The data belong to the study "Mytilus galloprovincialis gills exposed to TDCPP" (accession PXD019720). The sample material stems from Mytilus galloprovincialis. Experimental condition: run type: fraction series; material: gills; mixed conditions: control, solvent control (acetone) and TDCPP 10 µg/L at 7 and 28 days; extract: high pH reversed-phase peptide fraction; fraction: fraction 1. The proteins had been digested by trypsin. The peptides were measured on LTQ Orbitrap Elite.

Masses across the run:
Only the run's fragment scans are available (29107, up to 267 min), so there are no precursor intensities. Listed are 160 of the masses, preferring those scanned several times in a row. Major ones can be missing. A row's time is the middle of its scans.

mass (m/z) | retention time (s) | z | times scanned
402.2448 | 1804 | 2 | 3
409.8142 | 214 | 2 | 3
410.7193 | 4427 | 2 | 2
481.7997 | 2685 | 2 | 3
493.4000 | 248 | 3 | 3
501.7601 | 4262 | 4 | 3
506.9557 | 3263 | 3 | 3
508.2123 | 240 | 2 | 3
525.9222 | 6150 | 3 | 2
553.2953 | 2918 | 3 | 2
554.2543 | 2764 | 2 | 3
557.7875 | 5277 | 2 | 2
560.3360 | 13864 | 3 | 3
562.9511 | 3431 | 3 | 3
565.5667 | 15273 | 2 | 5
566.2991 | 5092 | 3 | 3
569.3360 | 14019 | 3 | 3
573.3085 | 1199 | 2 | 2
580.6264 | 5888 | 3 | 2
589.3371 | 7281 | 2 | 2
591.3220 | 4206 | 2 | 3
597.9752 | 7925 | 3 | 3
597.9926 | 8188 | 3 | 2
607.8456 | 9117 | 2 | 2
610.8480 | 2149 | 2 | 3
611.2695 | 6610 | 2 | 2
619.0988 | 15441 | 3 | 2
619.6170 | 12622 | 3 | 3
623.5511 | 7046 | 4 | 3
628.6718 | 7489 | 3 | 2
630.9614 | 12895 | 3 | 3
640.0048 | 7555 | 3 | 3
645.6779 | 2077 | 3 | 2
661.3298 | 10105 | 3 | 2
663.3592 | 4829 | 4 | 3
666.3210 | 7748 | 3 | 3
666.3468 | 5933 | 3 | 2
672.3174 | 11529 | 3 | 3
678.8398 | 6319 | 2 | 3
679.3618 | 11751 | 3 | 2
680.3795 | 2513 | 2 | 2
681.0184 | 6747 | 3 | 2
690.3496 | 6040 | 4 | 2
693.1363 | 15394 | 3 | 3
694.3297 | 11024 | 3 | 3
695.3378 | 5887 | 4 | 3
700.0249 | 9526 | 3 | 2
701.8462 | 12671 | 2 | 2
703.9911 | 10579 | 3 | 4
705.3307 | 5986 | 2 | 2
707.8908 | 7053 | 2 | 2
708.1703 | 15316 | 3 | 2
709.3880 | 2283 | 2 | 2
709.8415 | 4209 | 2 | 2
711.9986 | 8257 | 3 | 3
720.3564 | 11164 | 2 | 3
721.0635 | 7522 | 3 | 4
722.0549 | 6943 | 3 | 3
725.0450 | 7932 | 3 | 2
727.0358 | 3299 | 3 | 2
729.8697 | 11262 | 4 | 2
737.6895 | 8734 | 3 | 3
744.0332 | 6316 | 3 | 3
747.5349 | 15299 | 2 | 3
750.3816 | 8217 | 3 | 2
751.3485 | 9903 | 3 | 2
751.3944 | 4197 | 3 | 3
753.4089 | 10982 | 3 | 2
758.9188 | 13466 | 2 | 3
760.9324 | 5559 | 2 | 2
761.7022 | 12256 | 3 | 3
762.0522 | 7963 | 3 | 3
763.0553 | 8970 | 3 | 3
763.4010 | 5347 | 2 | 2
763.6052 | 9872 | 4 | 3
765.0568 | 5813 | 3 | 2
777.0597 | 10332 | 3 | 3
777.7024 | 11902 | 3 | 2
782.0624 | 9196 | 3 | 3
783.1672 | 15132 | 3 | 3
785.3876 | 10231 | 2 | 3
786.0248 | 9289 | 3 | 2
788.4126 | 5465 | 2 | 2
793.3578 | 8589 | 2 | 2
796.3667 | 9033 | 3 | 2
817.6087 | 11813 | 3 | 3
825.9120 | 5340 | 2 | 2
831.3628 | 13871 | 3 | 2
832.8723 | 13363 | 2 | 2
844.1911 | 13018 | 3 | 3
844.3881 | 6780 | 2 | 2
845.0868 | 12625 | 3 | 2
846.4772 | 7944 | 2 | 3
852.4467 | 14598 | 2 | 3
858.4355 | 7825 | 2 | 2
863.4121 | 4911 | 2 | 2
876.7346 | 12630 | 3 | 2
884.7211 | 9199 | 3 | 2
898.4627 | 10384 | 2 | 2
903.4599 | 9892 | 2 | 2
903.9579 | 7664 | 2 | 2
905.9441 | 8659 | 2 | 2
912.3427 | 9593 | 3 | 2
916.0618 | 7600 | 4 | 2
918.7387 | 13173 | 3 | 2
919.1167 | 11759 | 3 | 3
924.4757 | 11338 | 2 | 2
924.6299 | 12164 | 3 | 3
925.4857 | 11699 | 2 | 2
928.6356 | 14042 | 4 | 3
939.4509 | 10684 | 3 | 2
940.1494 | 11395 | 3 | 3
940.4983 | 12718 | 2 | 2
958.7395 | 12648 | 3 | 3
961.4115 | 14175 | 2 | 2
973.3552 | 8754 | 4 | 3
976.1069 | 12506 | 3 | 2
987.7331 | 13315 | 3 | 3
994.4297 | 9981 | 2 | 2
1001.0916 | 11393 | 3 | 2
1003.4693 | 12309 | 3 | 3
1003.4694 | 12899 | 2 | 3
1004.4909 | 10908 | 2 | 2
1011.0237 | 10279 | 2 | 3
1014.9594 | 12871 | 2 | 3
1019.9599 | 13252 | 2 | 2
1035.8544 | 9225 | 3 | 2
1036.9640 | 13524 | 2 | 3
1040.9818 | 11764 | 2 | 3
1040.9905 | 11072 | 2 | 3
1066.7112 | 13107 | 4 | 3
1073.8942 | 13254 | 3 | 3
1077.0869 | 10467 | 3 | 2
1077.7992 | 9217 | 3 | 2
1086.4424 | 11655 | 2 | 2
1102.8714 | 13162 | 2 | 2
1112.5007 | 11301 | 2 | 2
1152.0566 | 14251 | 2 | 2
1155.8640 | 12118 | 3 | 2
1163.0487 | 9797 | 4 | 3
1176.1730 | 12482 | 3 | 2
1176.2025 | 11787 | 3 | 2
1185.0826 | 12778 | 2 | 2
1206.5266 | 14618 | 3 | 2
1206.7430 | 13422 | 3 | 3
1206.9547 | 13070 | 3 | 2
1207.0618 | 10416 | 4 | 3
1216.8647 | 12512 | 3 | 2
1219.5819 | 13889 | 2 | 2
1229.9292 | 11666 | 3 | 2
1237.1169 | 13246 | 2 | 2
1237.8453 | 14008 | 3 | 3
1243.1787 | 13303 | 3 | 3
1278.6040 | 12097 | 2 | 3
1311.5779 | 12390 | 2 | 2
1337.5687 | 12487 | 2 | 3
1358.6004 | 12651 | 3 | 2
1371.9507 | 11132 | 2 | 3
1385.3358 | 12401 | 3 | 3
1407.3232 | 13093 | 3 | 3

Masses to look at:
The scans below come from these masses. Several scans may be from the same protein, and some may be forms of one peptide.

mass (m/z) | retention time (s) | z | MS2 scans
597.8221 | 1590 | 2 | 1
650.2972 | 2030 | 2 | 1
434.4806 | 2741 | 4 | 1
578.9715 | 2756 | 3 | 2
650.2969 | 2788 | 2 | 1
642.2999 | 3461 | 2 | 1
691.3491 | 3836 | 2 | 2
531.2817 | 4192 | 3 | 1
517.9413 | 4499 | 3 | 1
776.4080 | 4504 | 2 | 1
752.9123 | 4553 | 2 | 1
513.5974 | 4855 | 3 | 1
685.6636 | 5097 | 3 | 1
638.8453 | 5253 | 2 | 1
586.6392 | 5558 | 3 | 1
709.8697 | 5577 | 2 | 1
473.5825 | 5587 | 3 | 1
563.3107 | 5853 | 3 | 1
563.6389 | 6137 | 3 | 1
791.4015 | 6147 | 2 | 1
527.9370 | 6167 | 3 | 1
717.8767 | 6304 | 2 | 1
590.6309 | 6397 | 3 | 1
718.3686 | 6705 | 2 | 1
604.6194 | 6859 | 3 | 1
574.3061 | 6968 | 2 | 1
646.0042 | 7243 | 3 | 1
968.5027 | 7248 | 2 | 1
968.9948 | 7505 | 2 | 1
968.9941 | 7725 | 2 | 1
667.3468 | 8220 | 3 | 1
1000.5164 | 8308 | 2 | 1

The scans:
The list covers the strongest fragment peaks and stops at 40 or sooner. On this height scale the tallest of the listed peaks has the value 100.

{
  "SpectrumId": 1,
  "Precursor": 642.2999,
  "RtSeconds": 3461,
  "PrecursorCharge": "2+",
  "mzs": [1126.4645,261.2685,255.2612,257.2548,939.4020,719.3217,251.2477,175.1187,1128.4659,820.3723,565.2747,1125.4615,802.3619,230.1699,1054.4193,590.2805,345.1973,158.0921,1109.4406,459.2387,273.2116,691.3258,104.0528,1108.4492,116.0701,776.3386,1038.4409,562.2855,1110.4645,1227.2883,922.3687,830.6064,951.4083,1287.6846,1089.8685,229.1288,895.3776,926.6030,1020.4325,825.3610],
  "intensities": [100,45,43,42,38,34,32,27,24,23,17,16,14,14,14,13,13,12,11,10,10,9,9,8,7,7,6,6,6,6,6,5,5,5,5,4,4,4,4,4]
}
Proposed sequence: (+229.16)-DNMETMSAR
Conf.: 99%
Competing matches: n/a
From: Uncharacterized protein (MGAL_10B077567, A0A8B6HIV7)
Assigned peaks: y1 (175.1187); y5 (565.2747); y7 (825.3610); y8 (939.4020); b1 (345.1973); b2 (459.2387); b3 (590.2805); b4 (719.3217); b5 (820.3723); b6 (951.4083); b7 (1038.4409); y1-NH3 (158.0921); y2-NH3 (229.1288); y8-NH3 (922.3687); b5-H2O (802.3619); b7-H2O (1020.4325); a3 (562.2855); a4 (691.3258); immonium M (104.0528); intact tag (230.1699)

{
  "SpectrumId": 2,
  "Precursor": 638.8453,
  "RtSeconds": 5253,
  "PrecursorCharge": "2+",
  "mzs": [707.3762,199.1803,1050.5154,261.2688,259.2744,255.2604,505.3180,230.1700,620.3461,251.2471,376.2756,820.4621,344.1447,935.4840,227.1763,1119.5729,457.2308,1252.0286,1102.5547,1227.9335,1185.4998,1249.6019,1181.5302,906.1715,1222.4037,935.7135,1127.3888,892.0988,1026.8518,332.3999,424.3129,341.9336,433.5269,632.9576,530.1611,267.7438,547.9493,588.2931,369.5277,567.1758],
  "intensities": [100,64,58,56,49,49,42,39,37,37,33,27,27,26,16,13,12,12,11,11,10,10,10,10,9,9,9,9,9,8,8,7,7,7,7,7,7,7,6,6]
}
Proposed sequence: IIDDLSDEK(+229.16)
Conf.: 99%
Competing matches: n/a
From: Uncharacterized protein (MGAL_10B077567, A0A8B6HIV7)
Assigned peaks: y1 (376.2756); y2 (505.3180); y3 (620.3461); y4 (707.3762); y5 (820.4621); y6 (935.4840); y7 (1050.5154); b2 (227.1763); b4 (457.2308); a2 (199.1803); internal IDD (344.1447); intact tag (230.1700)

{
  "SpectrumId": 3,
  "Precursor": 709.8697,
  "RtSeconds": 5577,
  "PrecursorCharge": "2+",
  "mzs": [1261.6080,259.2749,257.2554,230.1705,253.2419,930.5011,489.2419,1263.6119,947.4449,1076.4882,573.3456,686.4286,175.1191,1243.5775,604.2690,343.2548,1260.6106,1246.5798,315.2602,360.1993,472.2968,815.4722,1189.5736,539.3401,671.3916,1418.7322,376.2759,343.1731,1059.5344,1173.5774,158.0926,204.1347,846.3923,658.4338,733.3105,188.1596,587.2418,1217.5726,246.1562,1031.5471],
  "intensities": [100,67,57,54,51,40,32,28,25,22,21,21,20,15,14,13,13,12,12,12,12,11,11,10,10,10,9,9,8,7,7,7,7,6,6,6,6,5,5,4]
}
Proposed sequence: (+229.16)-IETLEDENAR
Conf.: 99%
Competing matches: n/a
From: Uncharacterized protein (MGAL_10B077567, A0A8B6HIV7)
Assigned peaks: y1 (175.1191); y2 (246.1562); y3 (360.1993); y4 (489.2419); y5 (604.2690); y6 (733.3105); y7 (846.3923); y8 (947.4449); y9 (1076.4882); b1 (343.2548); b2 (472.2968); b3 (573.3456); b4 (686.4286); b5 (815.4722); b6 (930.5011); b7 (1059.5344); b8 (1173.5774); y1-NH3 (158.0926); y3-NH3 (343.1731); y5-NH3 (587.2418); a1 (315.2602); a4 (658.4338); a7 (1031.5471); precursor (1418.7322); intact tag (230.1705)

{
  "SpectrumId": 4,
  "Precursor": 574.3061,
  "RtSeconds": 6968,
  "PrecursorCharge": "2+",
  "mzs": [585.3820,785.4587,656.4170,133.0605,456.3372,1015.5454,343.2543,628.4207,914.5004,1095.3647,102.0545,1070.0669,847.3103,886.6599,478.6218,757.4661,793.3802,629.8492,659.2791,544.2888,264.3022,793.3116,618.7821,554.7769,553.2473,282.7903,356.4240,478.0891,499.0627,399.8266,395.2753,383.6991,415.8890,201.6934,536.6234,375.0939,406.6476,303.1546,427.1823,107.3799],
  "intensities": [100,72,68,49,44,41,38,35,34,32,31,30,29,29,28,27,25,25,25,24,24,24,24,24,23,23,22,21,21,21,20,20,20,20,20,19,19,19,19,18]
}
Proposed sequence: (+229.16)-LLEAEETN
Conf.: 99%
Competing matches: n/a
From: Uncharacterized protein (MGAL_10B077567, A0A8B6HIV7)
Assigned peaks: y1 (133.0605); b1 (343.2543); b2 (456.3372); b3 (585.3820); b4 (656.4170); b5 (785.4587); b6 (914.5004); b7 (1015.5454); a4 (628.4207); a5 (757.4661); immonium E (102.0545)

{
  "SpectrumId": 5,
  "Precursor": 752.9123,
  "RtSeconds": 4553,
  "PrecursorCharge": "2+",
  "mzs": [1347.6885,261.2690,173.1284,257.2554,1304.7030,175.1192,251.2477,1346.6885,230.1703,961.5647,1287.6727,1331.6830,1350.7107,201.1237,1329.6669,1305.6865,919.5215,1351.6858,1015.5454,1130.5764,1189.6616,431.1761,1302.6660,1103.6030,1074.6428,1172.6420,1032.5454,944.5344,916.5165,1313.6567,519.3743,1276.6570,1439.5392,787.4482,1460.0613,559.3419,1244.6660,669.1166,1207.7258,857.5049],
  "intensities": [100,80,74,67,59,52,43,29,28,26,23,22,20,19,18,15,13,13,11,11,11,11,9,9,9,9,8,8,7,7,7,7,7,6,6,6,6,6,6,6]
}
Proposed sequence: TVDDLSNK(+229.16)IDR
Conf.: 99%
Competing matches: n/a
From: Uncharacterized protein (MGAL_10B077567, A0A8B6HIV7)
Assigned peaks: y1 (175.1192); y6 (961.5647); y7 (1074.6428); y9 (1304.7030); b2 (201.1237); b4 (431.1761); y5-NH3 (857.5049); y6-NH3 (944.5344); y8-NH3 (1172.6420); y9-NH3 (1287.6727); a2 (173.1284); internal SNK(+229.16) (559.3419); intact tag (230.1703)

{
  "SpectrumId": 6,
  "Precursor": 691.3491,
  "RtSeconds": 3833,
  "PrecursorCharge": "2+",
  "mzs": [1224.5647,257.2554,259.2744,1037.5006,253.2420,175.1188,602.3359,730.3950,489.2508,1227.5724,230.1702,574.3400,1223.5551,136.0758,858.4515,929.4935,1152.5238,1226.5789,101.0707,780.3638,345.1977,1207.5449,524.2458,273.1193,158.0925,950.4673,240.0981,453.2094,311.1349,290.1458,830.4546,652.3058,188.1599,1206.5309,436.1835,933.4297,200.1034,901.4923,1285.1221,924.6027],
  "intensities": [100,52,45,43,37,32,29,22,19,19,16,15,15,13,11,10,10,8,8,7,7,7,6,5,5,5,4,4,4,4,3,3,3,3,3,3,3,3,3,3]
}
Proposed sequence: (+229.16)-DSGIQQAYDR
Conf.: 99%
Competing matches: n/a
From: Guanine nucleotide-binding protein subunit alpha-12 (MGAL_10B068275, A0A8B6F720)
Assigned peaks: y1 (175.1188); y2 (290.1458); y3 (453.2094); y4 (524.2458); y5 (652.3058); y6 (780.3638); y8 (950.4673); y9 (1037.5006); b1 (345.1977); b3 (489.2508); b4 (602.3359); b5 (730.3950); b6 (858.4515); b7 (929.4935); y1-NH3 (158.0925); y2-NH3 (273.1193); y3-NH3 (436.1835); a4 (574.3400); a6 (830.4546); a7 (901.4923); immonium Q (101.0707); immonium Y (136.0758); intact tag (230.1702)

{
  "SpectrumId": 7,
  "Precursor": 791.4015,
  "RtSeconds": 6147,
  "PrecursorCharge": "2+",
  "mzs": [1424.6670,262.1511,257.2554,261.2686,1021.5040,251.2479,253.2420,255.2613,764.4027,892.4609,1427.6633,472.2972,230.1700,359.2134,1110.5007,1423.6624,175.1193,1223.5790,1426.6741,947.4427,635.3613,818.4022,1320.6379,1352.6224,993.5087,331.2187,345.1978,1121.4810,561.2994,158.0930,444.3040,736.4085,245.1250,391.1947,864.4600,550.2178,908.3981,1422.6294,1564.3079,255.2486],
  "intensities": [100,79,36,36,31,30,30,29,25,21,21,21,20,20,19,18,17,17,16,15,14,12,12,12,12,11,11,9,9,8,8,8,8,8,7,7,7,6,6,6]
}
Proposed sequence: (+229.16)-ELYEQEIADSR
Conf.: 99%
Competing matches: n/a
From: Uncharacterized protein (MGAL_10B077567, A0A8B6HIV7)
Assigned peaks: y1 (175.1193); y2 (262.1511); y5 (561.2994); y7 (818.4022); y8 (947.4427); y9 (1110.5007); b1 (359.2134); b2 (472.2972); b3 (635.3613); b4 (764.4027); b5 (892.4609); b6 (1021.5040); y1-NH3 (158.0930); y2-NH3 (245.1250); a1 (331.2187); a2 (444.3040); a4 (736.4085); a6 (993.5087); internal YEQE (550.2178); intact tag (230.1700)

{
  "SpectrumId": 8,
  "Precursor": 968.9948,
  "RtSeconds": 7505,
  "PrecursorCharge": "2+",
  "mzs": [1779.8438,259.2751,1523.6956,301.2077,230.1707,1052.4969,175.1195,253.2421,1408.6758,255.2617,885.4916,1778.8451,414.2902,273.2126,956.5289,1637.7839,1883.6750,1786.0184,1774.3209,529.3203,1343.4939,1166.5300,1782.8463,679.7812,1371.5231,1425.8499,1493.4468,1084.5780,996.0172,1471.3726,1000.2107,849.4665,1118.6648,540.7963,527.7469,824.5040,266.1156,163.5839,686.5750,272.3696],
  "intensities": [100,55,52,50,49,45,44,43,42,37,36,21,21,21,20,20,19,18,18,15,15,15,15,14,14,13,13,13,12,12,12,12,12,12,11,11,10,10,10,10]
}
Proposed sequence: (+229.16)-AIN(+0.98)ELNAQYATEVDR
Conf.: 99%
Competing matches: n/a
From: Uncharacterized protein (MGAL_10B077567, A0A8B6HIV7)
Assigned peaks: y1 (175.1195); y9 (1052.4969); y10 (1166.5300); y12 (1408.6758); y13 (1523.6956); b1 (301.2077); b2 (414.2902); b3 (529.3203); b6 (885.4916); b7 (956.5289); b8 (1084.5780); a1 (273.2126); intact tag (230.1707)

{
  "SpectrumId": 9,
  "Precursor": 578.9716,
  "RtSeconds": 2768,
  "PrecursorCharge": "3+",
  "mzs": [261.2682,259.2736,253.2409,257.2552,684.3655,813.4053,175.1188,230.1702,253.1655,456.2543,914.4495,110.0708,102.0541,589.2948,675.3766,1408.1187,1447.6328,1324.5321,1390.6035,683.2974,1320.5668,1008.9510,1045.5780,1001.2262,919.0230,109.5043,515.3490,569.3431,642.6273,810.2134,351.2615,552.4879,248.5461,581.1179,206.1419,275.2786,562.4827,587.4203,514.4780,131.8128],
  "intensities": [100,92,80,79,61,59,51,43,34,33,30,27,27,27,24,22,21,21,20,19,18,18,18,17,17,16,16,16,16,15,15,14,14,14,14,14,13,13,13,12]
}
Proposed sequence: IRADLDEETC(+57.02)K(+229.16)R
Conf.: 85%
Competing matches: n/a
From: Uncharacterized protein (MGAL_10B077567, A0A8B6HIV7)
Assigned peaks: y1 (175.1188); b4 (456.2543); b5 (569.3431); b6 (684.3655); b7 (813.4053); y2-NH3 (515.3490); y3-NH3 (675.3766); b2-NH3 (253.1655); immonium E (102.0541); intact tag (230.1702)

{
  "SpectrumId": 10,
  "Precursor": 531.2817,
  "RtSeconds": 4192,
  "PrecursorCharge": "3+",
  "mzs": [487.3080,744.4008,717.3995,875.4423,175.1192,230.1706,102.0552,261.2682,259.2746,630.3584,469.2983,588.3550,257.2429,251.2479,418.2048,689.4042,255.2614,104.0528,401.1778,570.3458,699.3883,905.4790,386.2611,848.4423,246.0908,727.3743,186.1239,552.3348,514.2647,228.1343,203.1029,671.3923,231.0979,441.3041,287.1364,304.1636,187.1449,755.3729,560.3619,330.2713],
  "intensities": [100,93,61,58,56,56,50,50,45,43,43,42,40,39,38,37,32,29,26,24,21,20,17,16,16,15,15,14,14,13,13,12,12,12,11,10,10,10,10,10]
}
Proposed sequence: EK(+229.16)TEMNVLNER
Conf.: 99%
Competing matches: n/a
From: Uncharacterized protein (MGAL_10B077567, A0A8B6HIV7)
Assigned peaks: y1 (175.1192); y2 (304.1636); y3 (418.2048); y5 (630.3584); y6 (744.4008); y7 (875.4423); b2 (487.3080); b3 (588.3550); b4 (717.3995); b5 (848.4423); y2-NH3 (287.1364); y3-NH3 (401.1778); y4-NH3 (514.2647); y6-NH3 (727.3743); b2-H2O (469.2983); b3-H2O (570.3458); b4-H2O (699.3883); a1 (102.0552); a3 (560.3619); a4 (689.4042); internal TE-CO (203.1029); internal LN (228.1343); internal TE (231.0979); internal MN (246.0908); immonium M (104.0528); intact tag (230.1706)

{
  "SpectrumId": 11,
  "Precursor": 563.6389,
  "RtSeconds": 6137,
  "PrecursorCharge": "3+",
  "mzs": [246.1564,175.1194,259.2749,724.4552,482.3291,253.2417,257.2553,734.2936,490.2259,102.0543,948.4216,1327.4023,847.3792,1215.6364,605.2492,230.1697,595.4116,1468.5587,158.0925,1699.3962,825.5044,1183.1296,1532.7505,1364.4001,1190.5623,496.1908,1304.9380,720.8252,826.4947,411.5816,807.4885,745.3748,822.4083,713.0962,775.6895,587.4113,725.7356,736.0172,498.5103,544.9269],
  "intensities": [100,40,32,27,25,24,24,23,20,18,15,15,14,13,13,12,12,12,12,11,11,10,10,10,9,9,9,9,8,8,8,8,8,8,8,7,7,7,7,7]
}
Proposed sequence: (+229.16)-LRIETLEDEN(+0.98)AR
Conf.: 99%
Competing matches: n/a
From: Uncharacterized protein (MGAL_10B077567, A0A8B6HIV7)
Assigned peaks: y1 (175.1194); y2 (246.1564); y4 (490.2259); y5 (605.2492); y6 (734.2936); y7 (847.3792); y8 (948.4216); y10 (1190.5623); y1-NH3 (158.0925); b2-NH3 (482.3291); b3-NH3 (595.4116); b4-NH3 (724.4552); b5-NH3 (825.5044); immonium E (102.0543); intact tag (230.1697)

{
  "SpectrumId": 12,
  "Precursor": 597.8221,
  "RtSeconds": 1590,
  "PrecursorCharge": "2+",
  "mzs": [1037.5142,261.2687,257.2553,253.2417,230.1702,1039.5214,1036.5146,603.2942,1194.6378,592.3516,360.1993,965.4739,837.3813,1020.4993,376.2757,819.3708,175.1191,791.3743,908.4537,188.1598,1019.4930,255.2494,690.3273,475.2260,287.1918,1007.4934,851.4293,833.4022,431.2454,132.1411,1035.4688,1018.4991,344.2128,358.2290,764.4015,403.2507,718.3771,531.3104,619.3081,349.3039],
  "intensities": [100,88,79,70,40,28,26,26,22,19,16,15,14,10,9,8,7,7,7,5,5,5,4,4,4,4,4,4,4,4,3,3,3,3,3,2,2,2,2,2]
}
Proposed sequence: (+229.16)-GGSGDSQ(+0.98)K(+229.16)
Conf.: 90%
Competing matches: n/a
From: Uncharacterized protein (MGAL_10B077567, A0A8B6HIV7)
Assigned peaks: y1 (376.2757); y3 (592.3516); y5 (764.4015); y6 (851.4293); y7 (908.4537); b1 (287.1918); b2 (344.2128); b3 (431.2454); b5 (603.2942); b6 (690.3273); b7 (819.3708); a3 (403.2507); a7 (791.3743); precursor (1194.6378); intact tag (230.1702)

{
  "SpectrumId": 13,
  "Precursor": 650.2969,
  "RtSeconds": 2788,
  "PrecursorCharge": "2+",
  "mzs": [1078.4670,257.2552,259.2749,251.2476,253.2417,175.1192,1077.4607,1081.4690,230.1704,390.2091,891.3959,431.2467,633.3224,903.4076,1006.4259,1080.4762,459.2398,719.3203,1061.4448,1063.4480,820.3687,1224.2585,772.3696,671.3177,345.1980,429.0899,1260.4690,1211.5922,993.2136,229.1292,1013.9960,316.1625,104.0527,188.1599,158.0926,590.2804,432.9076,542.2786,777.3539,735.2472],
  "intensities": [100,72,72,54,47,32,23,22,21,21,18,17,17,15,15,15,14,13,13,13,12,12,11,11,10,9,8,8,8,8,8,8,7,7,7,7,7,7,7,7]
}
Relative to scan 1, this peptide measures about 15.99 Da heavier. Recurring here: that scan's b1, b2, b3, b4, b5 and y1.
Proposed sequence: (+229.16)-DNMETM(+15.99)SAR
Conf.: 99%
Competing matches: n/a
From: Uncharacterized protein (MGAL_10B077567, A0A8B6HIV7)
Assigned peaks: y1 (175.1192); b1 (345.1980); b2 (459.2398); b3 (590.2804); b4 (719.3203); b5 (820.3687); y1-NH3 (158.0926); y2-NH3 (229.1292); y3-NH3 (316.1625); y7-CH4SO (777.3539); y8-CH4SO (891.3959); b6-CH4SO (903.4076); a2 (431.2467); immonium M (104.0527); intact tag (230.1704)

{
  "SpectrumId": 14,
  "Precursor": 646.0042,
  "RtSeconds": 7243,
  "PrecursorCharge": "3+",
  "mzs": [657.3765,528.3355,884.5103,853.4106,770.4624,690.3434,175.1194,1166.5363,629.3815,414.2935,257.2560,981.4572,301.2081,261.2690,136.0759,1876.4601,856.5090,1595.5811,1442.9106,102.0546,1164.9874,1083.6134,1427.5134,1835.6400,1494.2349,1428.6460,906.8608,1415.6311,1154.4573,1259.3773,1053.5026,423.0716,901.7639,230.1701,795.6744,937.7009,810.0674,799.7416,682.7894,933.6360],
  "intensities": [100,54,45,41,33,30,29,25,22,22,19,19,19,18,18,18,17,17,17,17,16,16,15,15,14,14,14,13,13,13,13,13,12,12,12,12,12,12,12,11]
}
Relative to scan 8, the neutral mass is about 0.98 Da lighter. The peaks in common include that scan's b1, b2, y1 and y10. Shifted by that mass: scan 8's b3 to 528.3355, b6 to 884.5103, b8 to 1083.6134.
Proposed sequence: (+229.16)-AINELNAQYATEVDR
Conf.: 99%
Competing matches: n/a
From: Uncharacterized protein (MGAL_10B077567, A0A8B6HIV7)
Assigned peaks: y1 (175.1194); y6 (690.3434); y7 (853.4106); y8 (981.4572); y10 (1166.5363); b1 (301.2081); b2 (414.2935); b3 (528.3355); b4 (657.3765); b5 (770.4624); b6 (884.5103); b8 (1083.6134); a4 (629.3815); a6 (856.5090); immonium E (102.0546); immonium Y (136.0759); intact tag (230.1701)

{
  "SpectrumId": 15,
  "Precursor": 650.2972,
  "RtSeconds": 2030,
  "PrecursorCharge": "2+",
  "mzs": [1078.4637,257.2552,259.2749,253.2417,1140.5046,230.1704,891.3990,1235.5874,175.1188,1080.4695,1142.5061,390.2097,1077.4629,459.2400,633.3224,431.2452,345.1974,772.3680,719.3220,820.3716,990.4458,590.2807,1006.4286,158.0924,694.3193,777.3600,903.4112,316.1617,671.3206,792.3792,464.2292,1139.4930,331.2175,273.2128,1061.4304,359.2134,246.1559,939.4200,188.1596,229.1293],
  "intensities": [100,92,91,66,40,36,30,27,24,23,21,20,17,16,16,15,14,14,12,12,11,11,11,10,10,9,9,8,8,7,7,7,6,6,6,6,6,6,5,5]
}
Same precursor as scan 13, but 13 min earlier. Recurring here: scan 13's b1, b2, b3, b4, b5 and y1.
Proposed sequence: (+229.16)-DNMETM(+15.99)SAR
Conf.: 95%
Competing matches: n/a
From: Uncharacterized protein (MGAL_10B077567, A0A8B6HIV7)
Assigned peaks: y1 (175.1188); y2 (246.1559); b1 (345.1974); b2 (459.2400); b3 (590.2807); b4 (719.3220); b5 (820.3716); y1-NH3 (158.0924); y2-NH3 (229.1293); y3-NH3 (316.1617); y7-CH4SO (777.3600); y8-CH4SO (891.3990); b6-CH4SO (903.4112); b7-CH4SO (990.4458); a2 (431.2452); a5 (792.3792); intact tag (230.1704)

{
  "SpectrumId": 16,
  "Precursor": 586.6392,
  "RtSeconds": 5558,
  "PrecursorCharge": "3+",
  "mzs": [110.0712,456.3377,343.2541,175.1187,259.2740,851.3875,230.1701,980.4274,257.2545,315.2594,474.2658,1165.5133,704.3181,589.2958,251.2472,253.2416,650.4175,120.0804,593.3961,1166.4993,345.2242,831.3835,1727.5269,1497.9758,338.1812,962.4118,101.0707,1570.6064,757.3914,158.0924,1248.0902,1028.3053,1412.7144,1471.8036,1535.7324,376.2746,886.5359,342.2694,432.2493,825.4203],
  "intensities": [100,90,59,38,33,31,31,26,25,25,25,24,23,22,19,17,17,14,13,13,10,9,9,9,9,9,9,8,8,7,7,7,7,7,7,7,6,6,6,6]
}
Proposed sequence: (+229.16)-IIHGQEFDDEAVR
Conf.: 99%
Competing matches: n/a
From: Guanine nucleotide-binding protein subunit alpha-12 (MGAL_10B068275, A0A8B6F720)
Assigned peaks: y1 (175.1187); y3 (345.2242); y4 (474.2658); y5 (589.2958); y6 (704.3181); y7 (851.3875); y8 (980.4274); y10 (1165.5133); b1 (343.2541); b2 (456.3377); b3 (593.3961); b4 (650.4175); y1-NH3 (158.0924); y8-H2O (962.4118); a1 (315.2594); immonium Q (101.0707); immonium H (110.0712); immonium F (120.0804); intact tag (230.1701)

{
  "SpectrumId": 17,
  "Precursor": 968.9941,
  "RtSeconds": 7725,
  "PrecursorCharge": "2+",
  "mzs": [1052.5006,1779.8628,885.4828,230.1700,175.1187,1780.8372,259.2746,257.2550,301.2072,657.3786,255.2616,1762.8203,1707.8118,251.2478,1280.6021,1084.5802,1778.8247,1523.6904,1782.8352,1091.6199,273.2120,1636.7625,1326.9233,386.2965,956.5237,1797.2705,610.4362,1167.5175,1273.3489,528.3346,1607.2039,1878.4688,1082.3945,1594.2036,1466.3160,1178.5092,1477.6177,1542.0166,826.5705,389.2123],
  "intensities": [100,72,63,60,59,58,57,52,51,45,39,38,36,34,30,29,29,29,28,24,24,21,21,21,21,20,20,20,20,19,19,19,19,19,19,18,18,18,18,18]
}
Same precursor as scan 8, but 4 min later. A modification may sit on another residue here, which would move the fragments between the two sites. Shared peaks include that scan's b1, b6, b7, b8, y1, y9 and y13.
Proposed sequence: (+229.16)-AINELN(+0.98)AQYATEVDR
Conf.: 99%
Competing matches: n/a
From: Uncharacterized protein (MGAL_10B077567, A0A8B6HIV7)
Assigned peaks: y1 (175.1187); y3 (389.2123); y9 (1052.5006); y10 (1167.5175); y11 (1280.6021); y13 (1523.6904); y14 (1636.7625); b1 (301.2072); b3 (528.3346); b4 (657.3786); b6 (885.4828); b7 (956.5237); b8 (1084.5802); a1 (273.2120); a2 (386.2965); intact tag (230.1700)

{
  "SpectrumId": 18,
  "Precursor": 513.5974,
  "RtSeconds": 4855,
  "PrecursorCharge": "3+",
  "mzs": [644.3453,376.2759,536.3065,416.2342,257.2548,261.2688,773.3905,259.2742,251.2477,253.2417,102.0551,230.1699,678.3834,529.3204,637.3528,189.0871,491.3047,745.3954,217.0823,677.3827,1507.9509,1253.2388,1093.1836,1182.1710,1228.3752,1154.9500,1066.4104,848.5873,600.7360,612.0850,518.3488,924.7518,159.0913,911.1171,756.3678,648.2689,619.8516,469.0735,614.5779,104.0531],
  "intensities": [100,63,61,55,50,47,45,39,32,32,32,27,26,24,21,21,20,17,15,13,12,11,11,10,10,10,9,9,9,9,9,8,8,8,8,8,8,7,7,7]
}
Proposed sequence: (+229.16)-ADLDEETC(+57.02)K(+229.16)
Conf.: 99%
Competing matches: n/a
From: Uncharacterized protein (MGAL_10B077567, A0A8B6HIV7)
Assigned peaks: y1 (376.2759); y2 (536.3065); y3 (637.3528); b2 (416.2342); b3 (529.3204); b4 (644.3453); b5 (773.3905); a5 (745.3954); immonium E (102.0551); intact tag (230.1699)

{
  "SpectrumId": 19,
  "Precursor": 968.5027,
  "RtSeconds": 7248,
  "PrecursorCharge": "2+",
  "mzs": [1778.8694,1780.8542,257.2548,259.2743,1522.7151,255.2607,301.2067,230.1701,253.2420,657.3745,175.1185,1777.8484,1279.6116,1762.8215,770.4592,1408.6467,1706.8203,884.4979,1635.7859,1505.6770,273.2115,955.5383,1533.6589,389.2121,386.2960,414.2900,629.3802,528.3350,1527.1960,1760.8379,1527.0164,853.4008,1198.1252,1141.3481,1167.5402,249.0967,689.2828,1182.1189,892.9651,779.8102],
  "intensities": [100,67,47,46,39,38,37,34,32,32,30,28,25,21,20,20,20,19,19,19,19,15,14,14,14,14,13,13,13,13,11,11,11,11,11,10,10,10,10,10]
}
The same neutral mass as scan 14, in a different charge state and at about the same time. The peaks in common include that scan's b1, b2, b3, b4, b5, b6, y1 and y7.
Proposed sequence: (+229.16)-AINELNAQYATEVDR
Conf.: 99%
Competing matches: n/a
From: Uncharacterized protein (MGAL_10B077567, A0A8B6HIV7)
Assigned peaks: y1 (175.1185); y3 (389.2121); y7 (853.4008); y11 (1279.6116); y13 (1522.7151); y14 (1635.7859); b1 (301.2067); b2 (414.2900); b3 (528.3350); b4 (657.3745); b5 (770.4592); b6 (884.4979); b7 (955.5383); y13-NH3 (1505.6770); a1 (273.2115); a2 (386.2960); a4 (629.3802); intact tag (230.1701)

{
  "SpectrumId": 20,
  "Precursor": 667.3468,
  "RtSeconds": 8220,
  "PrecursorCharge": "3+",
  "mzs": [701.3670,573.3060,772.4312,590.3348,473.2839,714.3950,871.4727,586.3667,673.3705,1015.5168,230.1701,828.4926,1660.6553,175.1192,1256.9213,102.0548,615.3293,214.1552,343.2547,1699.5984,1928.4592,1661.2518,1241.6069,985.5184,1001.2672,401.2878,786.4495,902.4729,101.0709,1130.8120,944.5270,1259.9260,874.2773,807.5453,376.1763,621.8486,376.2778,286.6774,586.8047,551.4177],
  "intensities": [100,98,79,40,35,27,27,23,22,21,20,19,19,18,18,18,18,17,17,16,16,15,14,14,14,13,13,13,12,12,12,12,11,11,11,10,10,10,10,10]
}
Proposed sequence: (+229.16)-LN(+0.98)DQLGNNEGELANLR
Conf.: 95%
Competing matches: n/a
From: Uncharacterized protein (MGAL_10B077567, A0A8B6HIV7)
Assigned peaks: y1 (175.1192); y4 (473.2839); y5 (586.3667); y7 (772.4312); y9 (1015.5168); b1 (343.2547); b3 (573.3060); b4 (701.3670); b6 (871.4727); b7 (985.5184); a4 (673.3705); immonium Q (101.0709); immonium E (102.0548); intact tag (230.1701)

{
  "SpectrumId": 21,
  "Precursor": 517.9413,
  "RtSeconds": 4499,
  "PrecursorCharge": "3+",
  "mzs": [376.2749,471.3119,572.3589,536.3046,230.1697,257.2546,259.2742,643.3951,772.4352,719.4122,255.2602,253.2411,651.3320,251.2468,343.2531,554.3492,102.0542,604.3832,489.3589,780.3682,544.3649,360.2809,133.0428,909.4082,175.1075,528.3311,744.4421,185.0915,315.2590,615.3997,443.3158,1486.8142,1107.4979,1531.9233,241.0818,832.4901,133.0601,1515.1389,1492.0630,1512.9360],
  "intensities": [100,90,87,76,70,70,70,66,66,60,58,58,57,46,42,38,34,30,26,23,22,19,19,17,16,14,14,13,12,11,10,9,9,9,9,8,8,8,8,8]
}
Proposed sequence: (+229.16)-LQTAEEDC(+57.02)K(+229.16)
Conf.: 99%
Competing matches: n/a
From: Uncharacterized protein (MGAL_10B077567, A0A8B6HIV7)
Assigned peaks: y1 (376.2749); y2 (536.3046); y3 (651.3320); y4 (780.3682); y5 (909.4082); b1 (343.2531); b2 (471.3119); b3 (572.3589); b4 (643.3951); b5 (772.4352); b3-H2O (554.3492); a1 (315.2590); a2 (443.3158); a3 (544.3649); a4 (615.3997); a5 (744.4421); immonium E (102.0542); immonium C(cam) (133.0428); intact tag (230.1697)

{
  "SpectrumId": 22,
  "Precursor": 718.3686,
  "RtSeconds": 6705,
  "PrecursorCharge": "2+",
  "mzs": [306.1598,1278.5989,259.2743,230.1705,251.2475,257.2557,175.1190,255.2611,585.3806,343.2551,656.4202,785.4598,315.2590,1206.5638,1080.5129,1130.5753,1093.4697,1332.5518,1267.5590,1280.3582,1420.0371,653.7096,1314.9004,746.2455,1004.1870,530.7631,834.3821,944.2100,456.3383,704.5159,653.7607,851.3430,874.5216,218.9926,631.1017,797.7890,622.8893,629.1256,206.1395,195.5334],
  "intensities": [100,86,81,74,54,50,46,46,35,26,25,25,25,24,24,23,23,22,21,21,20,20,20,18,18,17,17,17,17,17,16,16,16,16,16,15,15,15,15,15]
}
Compared with scan 4, the neutral mass is about 288.12 Da heavier. The peaks in common include scan 4's b1, b2, b3, b4 and b5.
Proposed sequence: (+229.16)-LLEAEETN(+0.98)MR
Conf.: 98%
Competing matches: n/a
From: Uncharacterized protein (MGAL_10B077567, A0A8B6HIV7)
Assigned peaks: y1 (175.1190); y2 (306.1598); y9 (1093.4697); b1 (343.2551); b2 (456.3383); b3 (585.3806); b4 (656.4202); b5 (785.4598); b8 (1130.5753); a1 (315.2590); intact tag (230.1705)

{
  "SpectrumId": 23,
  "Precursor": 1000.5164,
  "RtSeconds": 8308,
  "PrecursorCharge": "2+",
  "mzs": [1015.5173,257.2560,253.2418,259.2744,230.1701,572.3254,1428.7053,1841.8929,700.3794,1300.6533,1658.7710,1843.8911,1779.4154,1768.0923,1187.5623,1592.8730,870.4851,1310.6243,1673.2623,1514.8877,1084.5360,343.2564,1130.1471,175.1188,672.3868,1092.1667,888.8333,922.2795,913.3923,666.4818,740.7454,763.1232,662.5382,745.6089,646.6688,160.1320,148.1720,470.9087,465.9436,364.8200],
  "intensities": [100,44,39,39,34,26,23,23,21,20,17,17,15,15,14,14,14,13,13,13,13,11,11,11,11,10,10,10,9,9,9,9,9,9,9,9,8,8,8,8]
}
Same neutral mass as scan 20, at another charge. A modification may sit on another residue here, which would move the fragments between the two sites. Recurring here: that scan's b1, y1 and y9.
Proposed sequence: (+229.16)-LNDQLGN(+0.98)NEGELANLR
Conf.: 85%
Competing matches: n/a
From: Uncharacterized protein (MGAL_10B077567, A0A8B6HIV7)
Assigned peaks: y1 (175.1188); y9 (1015.5173); y11 (1187.5623); y12 (1300.6533); y13 (1428.7053); b1 (343.2564); b3 (572.3254); b4 (700.3794); b6 (870.4851); a4 (672.3868); intact tag (230.1701)

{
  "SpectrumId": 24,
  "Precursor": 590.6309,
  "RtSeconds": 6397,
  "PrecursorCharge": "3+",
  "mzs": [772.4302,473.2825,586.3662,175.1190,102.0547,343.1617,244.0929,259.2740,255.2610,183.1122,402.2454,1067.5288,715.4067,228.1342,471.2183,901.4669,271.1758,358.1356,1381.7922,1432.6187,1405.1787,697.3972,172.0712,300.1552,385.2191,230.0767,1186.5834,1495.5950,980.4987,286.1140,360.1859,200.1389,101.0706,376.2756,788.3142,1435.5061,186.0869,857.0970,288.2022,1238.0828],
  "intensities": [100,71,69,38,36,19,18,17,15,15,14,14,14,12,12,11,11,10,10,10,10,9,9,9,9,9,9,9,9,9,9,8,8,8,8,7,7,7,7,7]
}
Relative to scan 20, the neutral mass is about 230.15 Da lighter. Recurring here: scan 20's y1, y4, y5 and y7. Moved by the same mass: scan 20's b3 to 343.1617, b4 to 471.2183.
Proposed sequence: LNDQLGNNEGELANLR
Conf.: 99%
Competing matches: n/a
From: Uncharacterized protein (MGAL_10B077567, A0A8B6HIV7)
Assigned peaks: y1 (175.1190); y2 (288.2022); y3 (402.2454); y4 (473.2825); y5 (586.3662); y6 (715.4067); y7 (772.4302); y8 (901.4669); y11 (1186.5834); b2 (228.1342); b3 (343.1617); b4 (471.2183); y2-NH3 (271.1758); y3-NH3 (385.2191); y6-H2O (697.3972); a2 (200.1389); internal GN (172.0712); internal AN (186.0869); internal ND (230.0767); internal DQ (244.0929); internal GNN (286.1140); internal GEL (300.1552); internal NDQ (358.1356); immonium Q (101.0706); immonium E (102.0547)

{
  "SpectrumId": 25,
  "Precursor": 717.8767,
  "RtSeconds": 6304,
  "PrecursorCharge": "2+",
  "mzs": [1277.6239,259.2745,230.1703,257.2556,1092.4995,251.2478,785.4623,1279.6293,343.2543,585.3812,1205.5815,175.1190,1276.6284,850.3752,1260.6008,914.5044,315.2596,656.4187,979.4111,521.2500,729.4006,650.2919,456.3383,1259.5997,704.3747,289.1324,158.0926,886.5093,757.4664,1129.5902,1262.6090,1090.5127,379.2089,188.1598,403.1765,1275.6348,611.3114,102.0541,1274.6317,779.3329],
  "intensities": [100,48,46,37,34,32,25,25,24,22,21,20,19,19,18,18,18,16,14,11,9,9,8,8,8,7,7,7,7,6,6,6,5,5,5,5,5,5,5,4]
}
Compared with scan 22, the neutral mass is about 0.98 Da lighter. Shared peaks include scan 22's b1, b2, b3, b4, b5 and y1. Moved by the same mass: scan 22's b8 to 1129.5902, y9 to 1092.4995.
Proposed sequence: (+229.16)-LLEAEETNMR
Conf.: 99%
Competing matches: n/a
From: Uncharacterized protein (MGAL_10B077567, A0A8B6HIV7)
Assigned peaks: y1 (175.1190); y4 (521.2500); y5 (650.2919); y6 (779.3329); y7 (850.3752); y8 (979.4111); y9 (1092.4995); b1 (343.2543); b2 (456.3383); b3 (585.3812); b4 (656.4187); b5 (785.4623); b6 (914.5044); b8 (1129.5902); y1-NH3 (158.0926); y2-NH3 (289.1324); y3-NH3 (403.1765); a1 (315.2596); a5 (757.4664); a6 (886.5093); immonium E (102.0541); intact tag (230.1703)
Likely co-fragmented peptide: (+229.16)-IQEEPVEGFR (2+, m/z 716.89): y3 (379.2089); y6 (704.3747); b4 (729.4006); y9 (1090.5127)

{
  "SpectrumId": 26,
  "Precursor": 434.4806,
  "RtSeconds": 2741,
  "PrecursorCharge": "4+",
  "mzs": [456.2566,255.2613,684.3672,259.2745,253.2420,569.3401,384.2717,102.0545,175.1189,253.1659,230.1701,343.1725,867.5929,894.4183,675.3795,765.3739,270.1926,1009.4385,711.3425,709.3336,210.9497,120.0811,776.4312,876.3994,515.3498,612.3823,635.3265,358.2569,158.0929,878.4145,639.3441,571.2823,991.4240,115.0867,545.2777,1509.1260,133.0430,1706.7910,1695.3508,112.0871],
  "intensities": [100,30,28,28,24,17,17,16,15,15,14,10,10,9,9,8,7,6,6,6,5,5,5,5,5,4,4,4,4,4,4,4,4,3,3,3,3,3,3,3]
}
Same neutral mass as scan 9, at another charge and at about the same time. The peaks in common include scan 9's b4, b5, b6 and y1.
Proposed sequence: IRADLDEETC(+57.02)K(+229.16)R
Conf.: 90%
Competing matches: n/a
From: Uncharacterized protein (MGAL_10B077567, A0A8B6HIV7)
Assigned peaks: y1 (175.1189); b2 (270.1926); b4 (456.2566); b5 (569.3401); b6 (684.3672); y1-NH3 (158.0929); y2-NH3 (515.3498); y3-NH3 (675.3795); y4-NH3 (776.4312); b2-NH3 (253.1659); internal RAD (343.1725); immonium E (102.0545); immonium R-NH3 (112.0871); immonium C(cam) (133.0430); intact tag (230.1701)

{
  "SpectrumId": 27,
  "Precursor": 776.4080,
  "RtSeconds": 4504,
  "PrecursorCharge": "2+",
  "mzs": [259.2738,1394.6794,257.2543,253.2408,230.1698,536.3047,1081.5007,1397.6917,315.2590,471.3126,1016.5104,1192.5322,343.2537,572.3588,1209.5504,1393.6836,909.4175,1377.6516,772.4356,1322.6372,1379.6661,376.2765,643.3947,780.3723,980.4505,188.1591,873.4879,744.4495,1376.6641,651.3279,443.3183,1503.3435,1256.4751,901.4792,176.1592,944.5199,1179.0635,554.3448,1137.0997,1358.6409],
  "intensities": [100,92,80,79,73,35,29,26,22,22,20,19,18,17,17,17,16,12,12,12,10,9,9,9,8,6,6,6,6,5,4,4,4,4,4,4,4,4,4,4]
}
Same neutral mass as scan 21, at another charge and at about the same time. Shared peaks include that scan's b3, b4, b5, y1, y2, y3, y4 and y5.
Proposed sequence: (+229.16)-LQTAEEDC(+57.02)K(+229.16)
Conf.: 99%
Competing matches: n/a
From: Uncharacterized protein (MGAL_10B077567, A0A8B6HIV7)
Assigned peaks: y1 (376.2765); y2 (536.3047); y3 (651.3279); y4 (780.3723); y5 (909.4175); y6 (980.4505); y7 (1081.5007); y8 (1209.5504); b1 (343.2537); b2 (471.3126); b3 (572.3588); b4 (643.3947); b5 (772.4356); b6 (901.4792); b7 (1016.5104); y8-NH3 (1192.5322); b3-H2O (554.3448); a1 (315.2590); a2 (443.3183); a6 (873.4879); intact tag (230.1698)

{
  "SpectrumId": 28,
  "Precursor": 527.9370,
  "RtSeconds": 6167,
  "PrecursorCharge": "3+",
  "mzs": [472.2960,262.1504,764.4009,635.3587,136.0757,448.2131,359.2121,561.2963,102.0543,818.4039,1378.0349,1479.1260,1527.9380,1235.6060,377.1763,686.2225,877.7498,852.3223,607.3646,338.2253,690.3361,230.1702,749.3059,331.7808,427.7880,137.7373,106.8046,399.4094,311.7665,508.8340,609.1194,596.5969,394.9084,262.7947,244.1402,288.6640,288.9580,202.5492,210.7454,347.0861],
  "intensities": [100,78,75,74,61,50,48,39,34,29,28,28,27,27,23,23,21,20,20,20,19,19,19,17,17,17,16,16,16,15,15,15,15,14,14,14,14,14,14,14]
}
Same neutral mass as scan 7, at another charge and at about the same time. Recurring here: that scan's b1, b2, b3, b4, y2, y5 and y7.
Proposed sequence: (+229.16)-ELYEQEIADSR
Conf.: 99%
Competing matches: n/a
From: Uncharacterized protein (MGAL_10B077567, A0A8B6HIV7)
Assigned peaks: y2 (262.1504); y3 (377.1763); y4 (448.2131); y5 (561.2963); y6 (690.3361); y7 (818.4039); b1 (359.2121); b2 (472.2960); b3 (635.3587); b4 (764.4009); y2-H2O (244.1402); a3 (607.3646); immonium E (102.0543); immonium Y (136.0757); intact tag (230.1702)

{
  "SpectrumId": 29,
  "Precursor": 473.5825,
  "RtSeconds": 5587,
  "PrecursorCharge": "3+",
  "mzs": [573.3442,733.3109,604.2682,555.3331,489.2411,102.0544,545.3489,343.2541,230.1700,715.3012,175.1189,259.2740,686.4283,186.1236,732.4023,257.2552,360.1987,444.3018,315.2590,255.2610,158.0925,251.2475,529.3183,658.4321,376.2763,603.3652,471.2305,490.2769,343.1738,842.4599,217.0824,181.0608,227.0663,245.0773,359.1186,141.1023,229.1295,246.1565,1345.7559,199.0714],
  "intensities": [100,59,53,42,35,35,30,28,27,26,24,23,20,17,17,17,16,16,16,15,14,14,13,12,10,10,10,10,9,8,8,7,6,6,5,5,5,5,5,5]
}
Same neutral mass as scan 3, at another charge and at about the same time. Shared peaks include scan 3's b3, b4, y1, y2, y3, y4, y5 and y6.
Proposed sequence: (+229.16)-IETLEDENAR
Conf.: 98%
Competing matches: n/a
From: Uncharacterized protein (MGAL_10B077567, A0A8B6HIV7)
Assigned peaks: y1 (175.1189); y2 (246.1565); y3 (360.1987); y4 (489.2411); y5 (604.2682); y6 (733.3109); b1 (343.2541); b3 (573.3442); b4 (686.4283); y1-NH3 (158.0925); y2-NH3 (229.1295); y3-NH3 (343.1738); y4-H2O (471.2305); y6-H2O (715.3012); b3-H2O (555.3331); a1 (315.2590); a2 (444.3018); a3 (545.3489); a4 (658.4321); internal ED-CO (217.0824); internal ED-H2O (227.0663); internal ED (245.0773); internal DEN (359.1186); immonium E (102.0544); intact tag (230.1700)

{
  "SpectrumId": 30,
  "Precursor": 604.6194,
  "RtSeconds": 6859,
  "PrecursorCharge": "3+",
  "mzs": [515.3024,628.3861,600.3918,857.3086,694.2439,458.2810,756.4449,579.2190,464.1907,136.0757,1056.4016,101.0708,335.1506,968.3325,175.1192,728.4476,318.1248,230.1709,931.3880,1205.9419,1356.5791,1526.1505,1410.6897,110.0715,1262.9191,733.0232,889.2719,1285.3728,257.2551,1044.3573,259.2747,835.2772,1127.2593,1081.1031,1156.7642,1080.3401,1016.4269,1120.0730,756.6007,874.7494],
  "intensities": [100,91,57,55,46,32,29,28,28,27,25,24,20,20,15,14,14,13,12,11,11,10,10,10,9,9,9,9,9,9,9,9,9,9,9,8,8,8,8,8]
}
Proposed sequence: (+229.16)-LDGLQAQYDDEC(+57.02)R
Conf.: 99%
Competing matches: n/a
From: Uncharacterized protein (MGAL_10B077567, A0A8B6HIV7)
Assigned peaks: y1 (175.1192); y2 (335.1506); y3 (464.1907); y4 (579.2190); y5 (694.2439); y6 (857.3086); y8 (1056.4016); b2 (458.2810); b3 (515.3024); b4 (628.3861); b5 (756.4449); y2-NH3 (318.1248); y7-NH3 (968.3325); a4 (600.3918); a5 (728.4476); immonium Q (101.0708); immonium Y (136.0757); intact tag (230.1709)

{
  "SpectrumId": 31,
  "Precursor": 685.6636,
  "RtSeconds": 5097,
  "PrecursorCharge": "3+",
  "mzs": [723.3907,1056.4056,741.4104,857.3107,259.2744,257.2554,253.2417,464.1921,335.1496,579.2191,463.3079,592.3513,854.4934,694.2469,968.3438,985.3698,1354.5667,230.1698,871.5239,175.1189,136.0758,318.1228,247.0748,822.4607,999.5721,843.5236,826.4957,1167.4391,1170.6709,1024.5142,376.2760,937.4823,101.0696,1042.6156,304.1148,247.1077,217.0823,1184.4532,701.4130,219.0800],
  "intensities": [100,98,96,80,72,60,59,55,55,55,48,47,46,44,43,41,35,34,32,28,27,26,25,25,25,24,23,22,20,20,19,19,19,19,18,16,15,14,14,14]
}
Against scan 30, the neutral mass is about 243.13 Da heavier. Recurring here: that scan's y1, y2, y3, y4, y5, y6 and y8. Moved by the same mass: scan 30's b2 to 701.4130 (b4 here), b4 to 871.5239 (b6 here), b5 to 999.5721 (b7 here).
Proposed sequence: (+229.16)-SRLDGLQAQYDDEC(+57.02)R
Conf.: 99%
Competing matches: n/a
From: Uncharacterized protein (MGAL_10B077567, A0A8B6HIV7)
Assigned peaks: y1 (175.1189); y2 (335.1496); y3 (464.1921); y4 (579.2191); y5 (694.2469); y6 (857.3107); y7 (985.3698); y8 (1056.4056); y9 (1184.4532); y11 (1354.5667); b4 (701.4130); b6 (871.5239); b7 (999.5721); y2-NH3 (318.1228); y7-NH3 (968.3438); y9-NH3 (1167.4391); b5-NH3 (741.4104); b6-NH3 (854.4934); a6 (843.5236); immonium Q (101.0696); immonium Y (136.0758); intact tag (230.1698)

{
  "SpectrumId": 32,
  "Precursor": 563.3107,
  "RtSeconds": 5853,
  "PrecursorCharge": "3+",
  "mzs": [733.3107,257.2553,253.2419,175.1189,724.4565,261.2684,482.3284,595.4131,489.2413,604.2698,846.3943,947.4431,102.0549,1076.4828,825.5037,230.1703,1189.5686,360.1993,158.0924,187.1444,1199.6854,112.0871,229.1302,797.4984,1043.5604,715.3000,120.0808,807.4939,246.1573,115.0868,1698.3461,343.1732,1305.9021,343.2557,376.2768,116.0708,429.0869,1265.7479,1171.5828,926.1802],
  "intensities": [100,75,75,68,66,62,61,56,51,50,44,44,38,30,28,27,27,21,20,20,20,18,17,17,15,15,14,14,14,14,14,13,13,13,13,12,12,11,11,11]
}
Compared with scan 11, this peptide measures about 0.98 Da lighter. Shared peaks include scan 11's y1 and y2. Moved by the same mass: that scan's y4 to 489.2413, y5 to 604.2698, y6 to 733.3107, y7 to 846.3943, y8 to 947.4431.
Proposed sequence: (+229.16)-LRIETLEDENAR
Conf.: 99%
Competing matches: n/a
From: Uncharacterized protein (MGAL_10B077567, A0A8B6HIV7)
Assigned peaks: y1 (175.1189); y2 (246.1573); y3 (360.1993); y4 (489.2413); y5 (604.2698); y6 (733.3107); y7 (846.3943); y8 (947.4431); y9 (1076.4828); y10 (1189.5686); b1 (343.2557); b8 (1199.6854); y1-NH3 (158.0924); y2-NH3 (229.1302); y3-NH3 (343.1732); y6-H2O (715.3000); b2-NH3 (482.3284); b3-NH3 (595.4131); b4-NH3 (724.4565); b5-NH3 (825.5037); immonium E (102.0549); immonium R-NH3 (112.0871); intact tag (230.1703)

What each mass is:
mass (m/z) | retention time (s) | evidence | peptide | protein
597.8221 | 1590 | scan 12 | (+229.16)-GGSGDSQ(+0.98)K(+229.16) | Uncharacterized protein (A0A8B6HIV7)
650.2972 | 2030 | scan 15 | (+229.16)-DNMETM(+15.99)SAR | Uncharacterized protein (A0A8B6HIV7)
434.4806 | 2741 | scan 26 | IRADLDEETC(+57.02)K(+229.16)R | Uncharacterized protein (A0A8B6HIV7)
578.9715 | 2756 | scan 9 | IRADLDEETC(+57.02)K(+229.16)R | Uncharacterized protein (A0A8B6HIV7)
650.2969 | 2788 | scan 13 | (+229.16)-DNMETM(+15.99)SAR | Uncharacterized protein (A0A8B6HIV7)
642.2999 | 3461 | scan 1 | (+229.16)-DNMETMSAR | Uncharacterized protein (A0A8B6HIV7)
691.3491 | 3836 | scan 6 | (+229.16)-DSGIQQAYDR | Guanine nucleotide-binding protein subunit alpha-12 (A0A8B6F720)
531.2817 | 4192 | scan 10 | EK(+229.16)TEMNVLNER | Uncharacterized protein (A0A8B6HIV7)
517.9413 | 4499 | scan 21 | (+229.16)-LQTAEEDC(+57.02)K(+229.16) | Uncharacterized protein (A0A8B6HIV7)
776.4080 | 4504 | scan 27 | (+229.16)-LQTAEEDC(+57.02)K(+229.16) | Uncharacterized protein (A0A8B6HIV7)
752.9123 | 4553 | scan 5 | TVDDLSNK(+229.16)IDR | Uncharacterized protein (A0A8B6HIV7)
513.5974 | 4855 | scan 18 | (+229.16)-ADLDEETC(+57.02)K(+229.16) | Uncharacterized protein (A0A8B6HIV7)
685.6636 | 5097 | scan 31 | (+229.16)-SRLDGLQAQYDDEC(+57.02)R | Uncharacterized protein (A0A8B6HIV7)
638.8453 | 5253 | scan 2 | IIDDLSDEK(+229.16) | Uncharacterized protein (A0A8B6HIV7)
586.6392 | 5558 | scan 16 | (+229.16)-IIHGQEFDDEAVR | Guanine nucleotide-binding protein subunit alpha-12 (A0A8B6F720)
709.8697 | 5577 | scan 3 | (+229.16)-IETLEDENAR | Uncharacterized protein (A0A8B6HIV7)
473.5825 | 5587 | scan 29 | (+229.16)-IETLEDENAR | Uncharacterized protein (A0A8B6HIV7)
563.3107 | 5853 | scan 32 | (+229.16)-LRIETLEDENAR | Uncharacterized protein (A0A8B6HIV7)
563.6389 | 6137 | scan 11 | (+229.16)-LRIETLEDEN(+0.98)AR | Uncharacterized protein (A0A8B6HIV7)
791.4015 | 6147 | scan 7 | (+229.16)-ELYEQEIADSR | Uncharacterized protein (A0A8B6HIV7)
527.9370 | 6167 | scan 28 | (+229.16)-ELYEQEIADSR | Uncharacterized protein (A0A8B6HIV7)
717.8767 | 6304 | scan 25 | (+229.16)-LLEAEETNMR | Uncharacterized protein (A0A8B6HIV7)
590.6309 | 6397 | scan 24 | LNDQLGNNEGELANLR | Uncharacterized protein (A0A8B6HIV7)
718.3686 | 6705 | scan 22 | (+229.16)-LLEAEETN(+0.98)MR | Uncharacterized protein (A0A8B6HIV7)
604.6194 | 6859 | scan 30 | (+229.16)-LDGLQAQYDDEC(+57.02)R | Uncharacterized protein (A0A8B6HIV7)
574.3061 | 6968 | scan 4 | (+229.16)-LLEAEETN | Uncharacterized protein (A0A8B6HIV7)
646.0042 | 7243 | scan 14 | (+229.16)-AINELNAQYATEVDR | Uncharacterized protein (A0A8B6HIV7)
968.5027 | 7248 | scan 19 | (+229.16)-AINELNAQYATEVDR | Uncharacterized protein (A0A8B6HIV7)
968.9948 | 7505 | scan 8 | (+229.16)-AIN(+0.98)ELNAQYATEVDR | Uncharacterized protein (A0A8B6HIV7)
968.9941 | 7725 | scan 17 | (+229.16)-AINELN(+0.98)AQYATEVDR | Uncharacterized protein (A0A8B6HIV7)
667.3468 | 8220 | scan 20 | (+229.16)-LN(+0.98)DQLGNNEGELANLR | Uncharacterized protein (A0A8B6HIV7)
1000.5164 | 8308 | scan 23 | (+229.16)-LNDQLGN(+0.98)NEGELANLR | Uncharacterized protein (A0A8B6HIV7)

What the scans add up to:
- Scans 1, 2, 3, 4, 5, 7, 8, 9, 10, 11, 12, 13, 14, 15, 17, 18, 19, 20, 21, 22, 23, 24, 25, 26, 27, 28, 29, 30, 31 and 32: 17 peptides of Uncharacterized protein (MGAL_10B077567, A0A8B6HIV7). These scans cover residues 81-91, 129-139, 141-149, 176-214, 229-240, 247-255, 291-305, 328-336, 365-379, 426-435 and 460-467 of its 590 residues.
- Scans 6 and 16: 2 peptides of Guanine nucleotide-binding protein subunit alpha-12 (MGAL_10B068275, A0A8B6F720). These scans cover residues 60-72 and 139-148 of its 360 residues.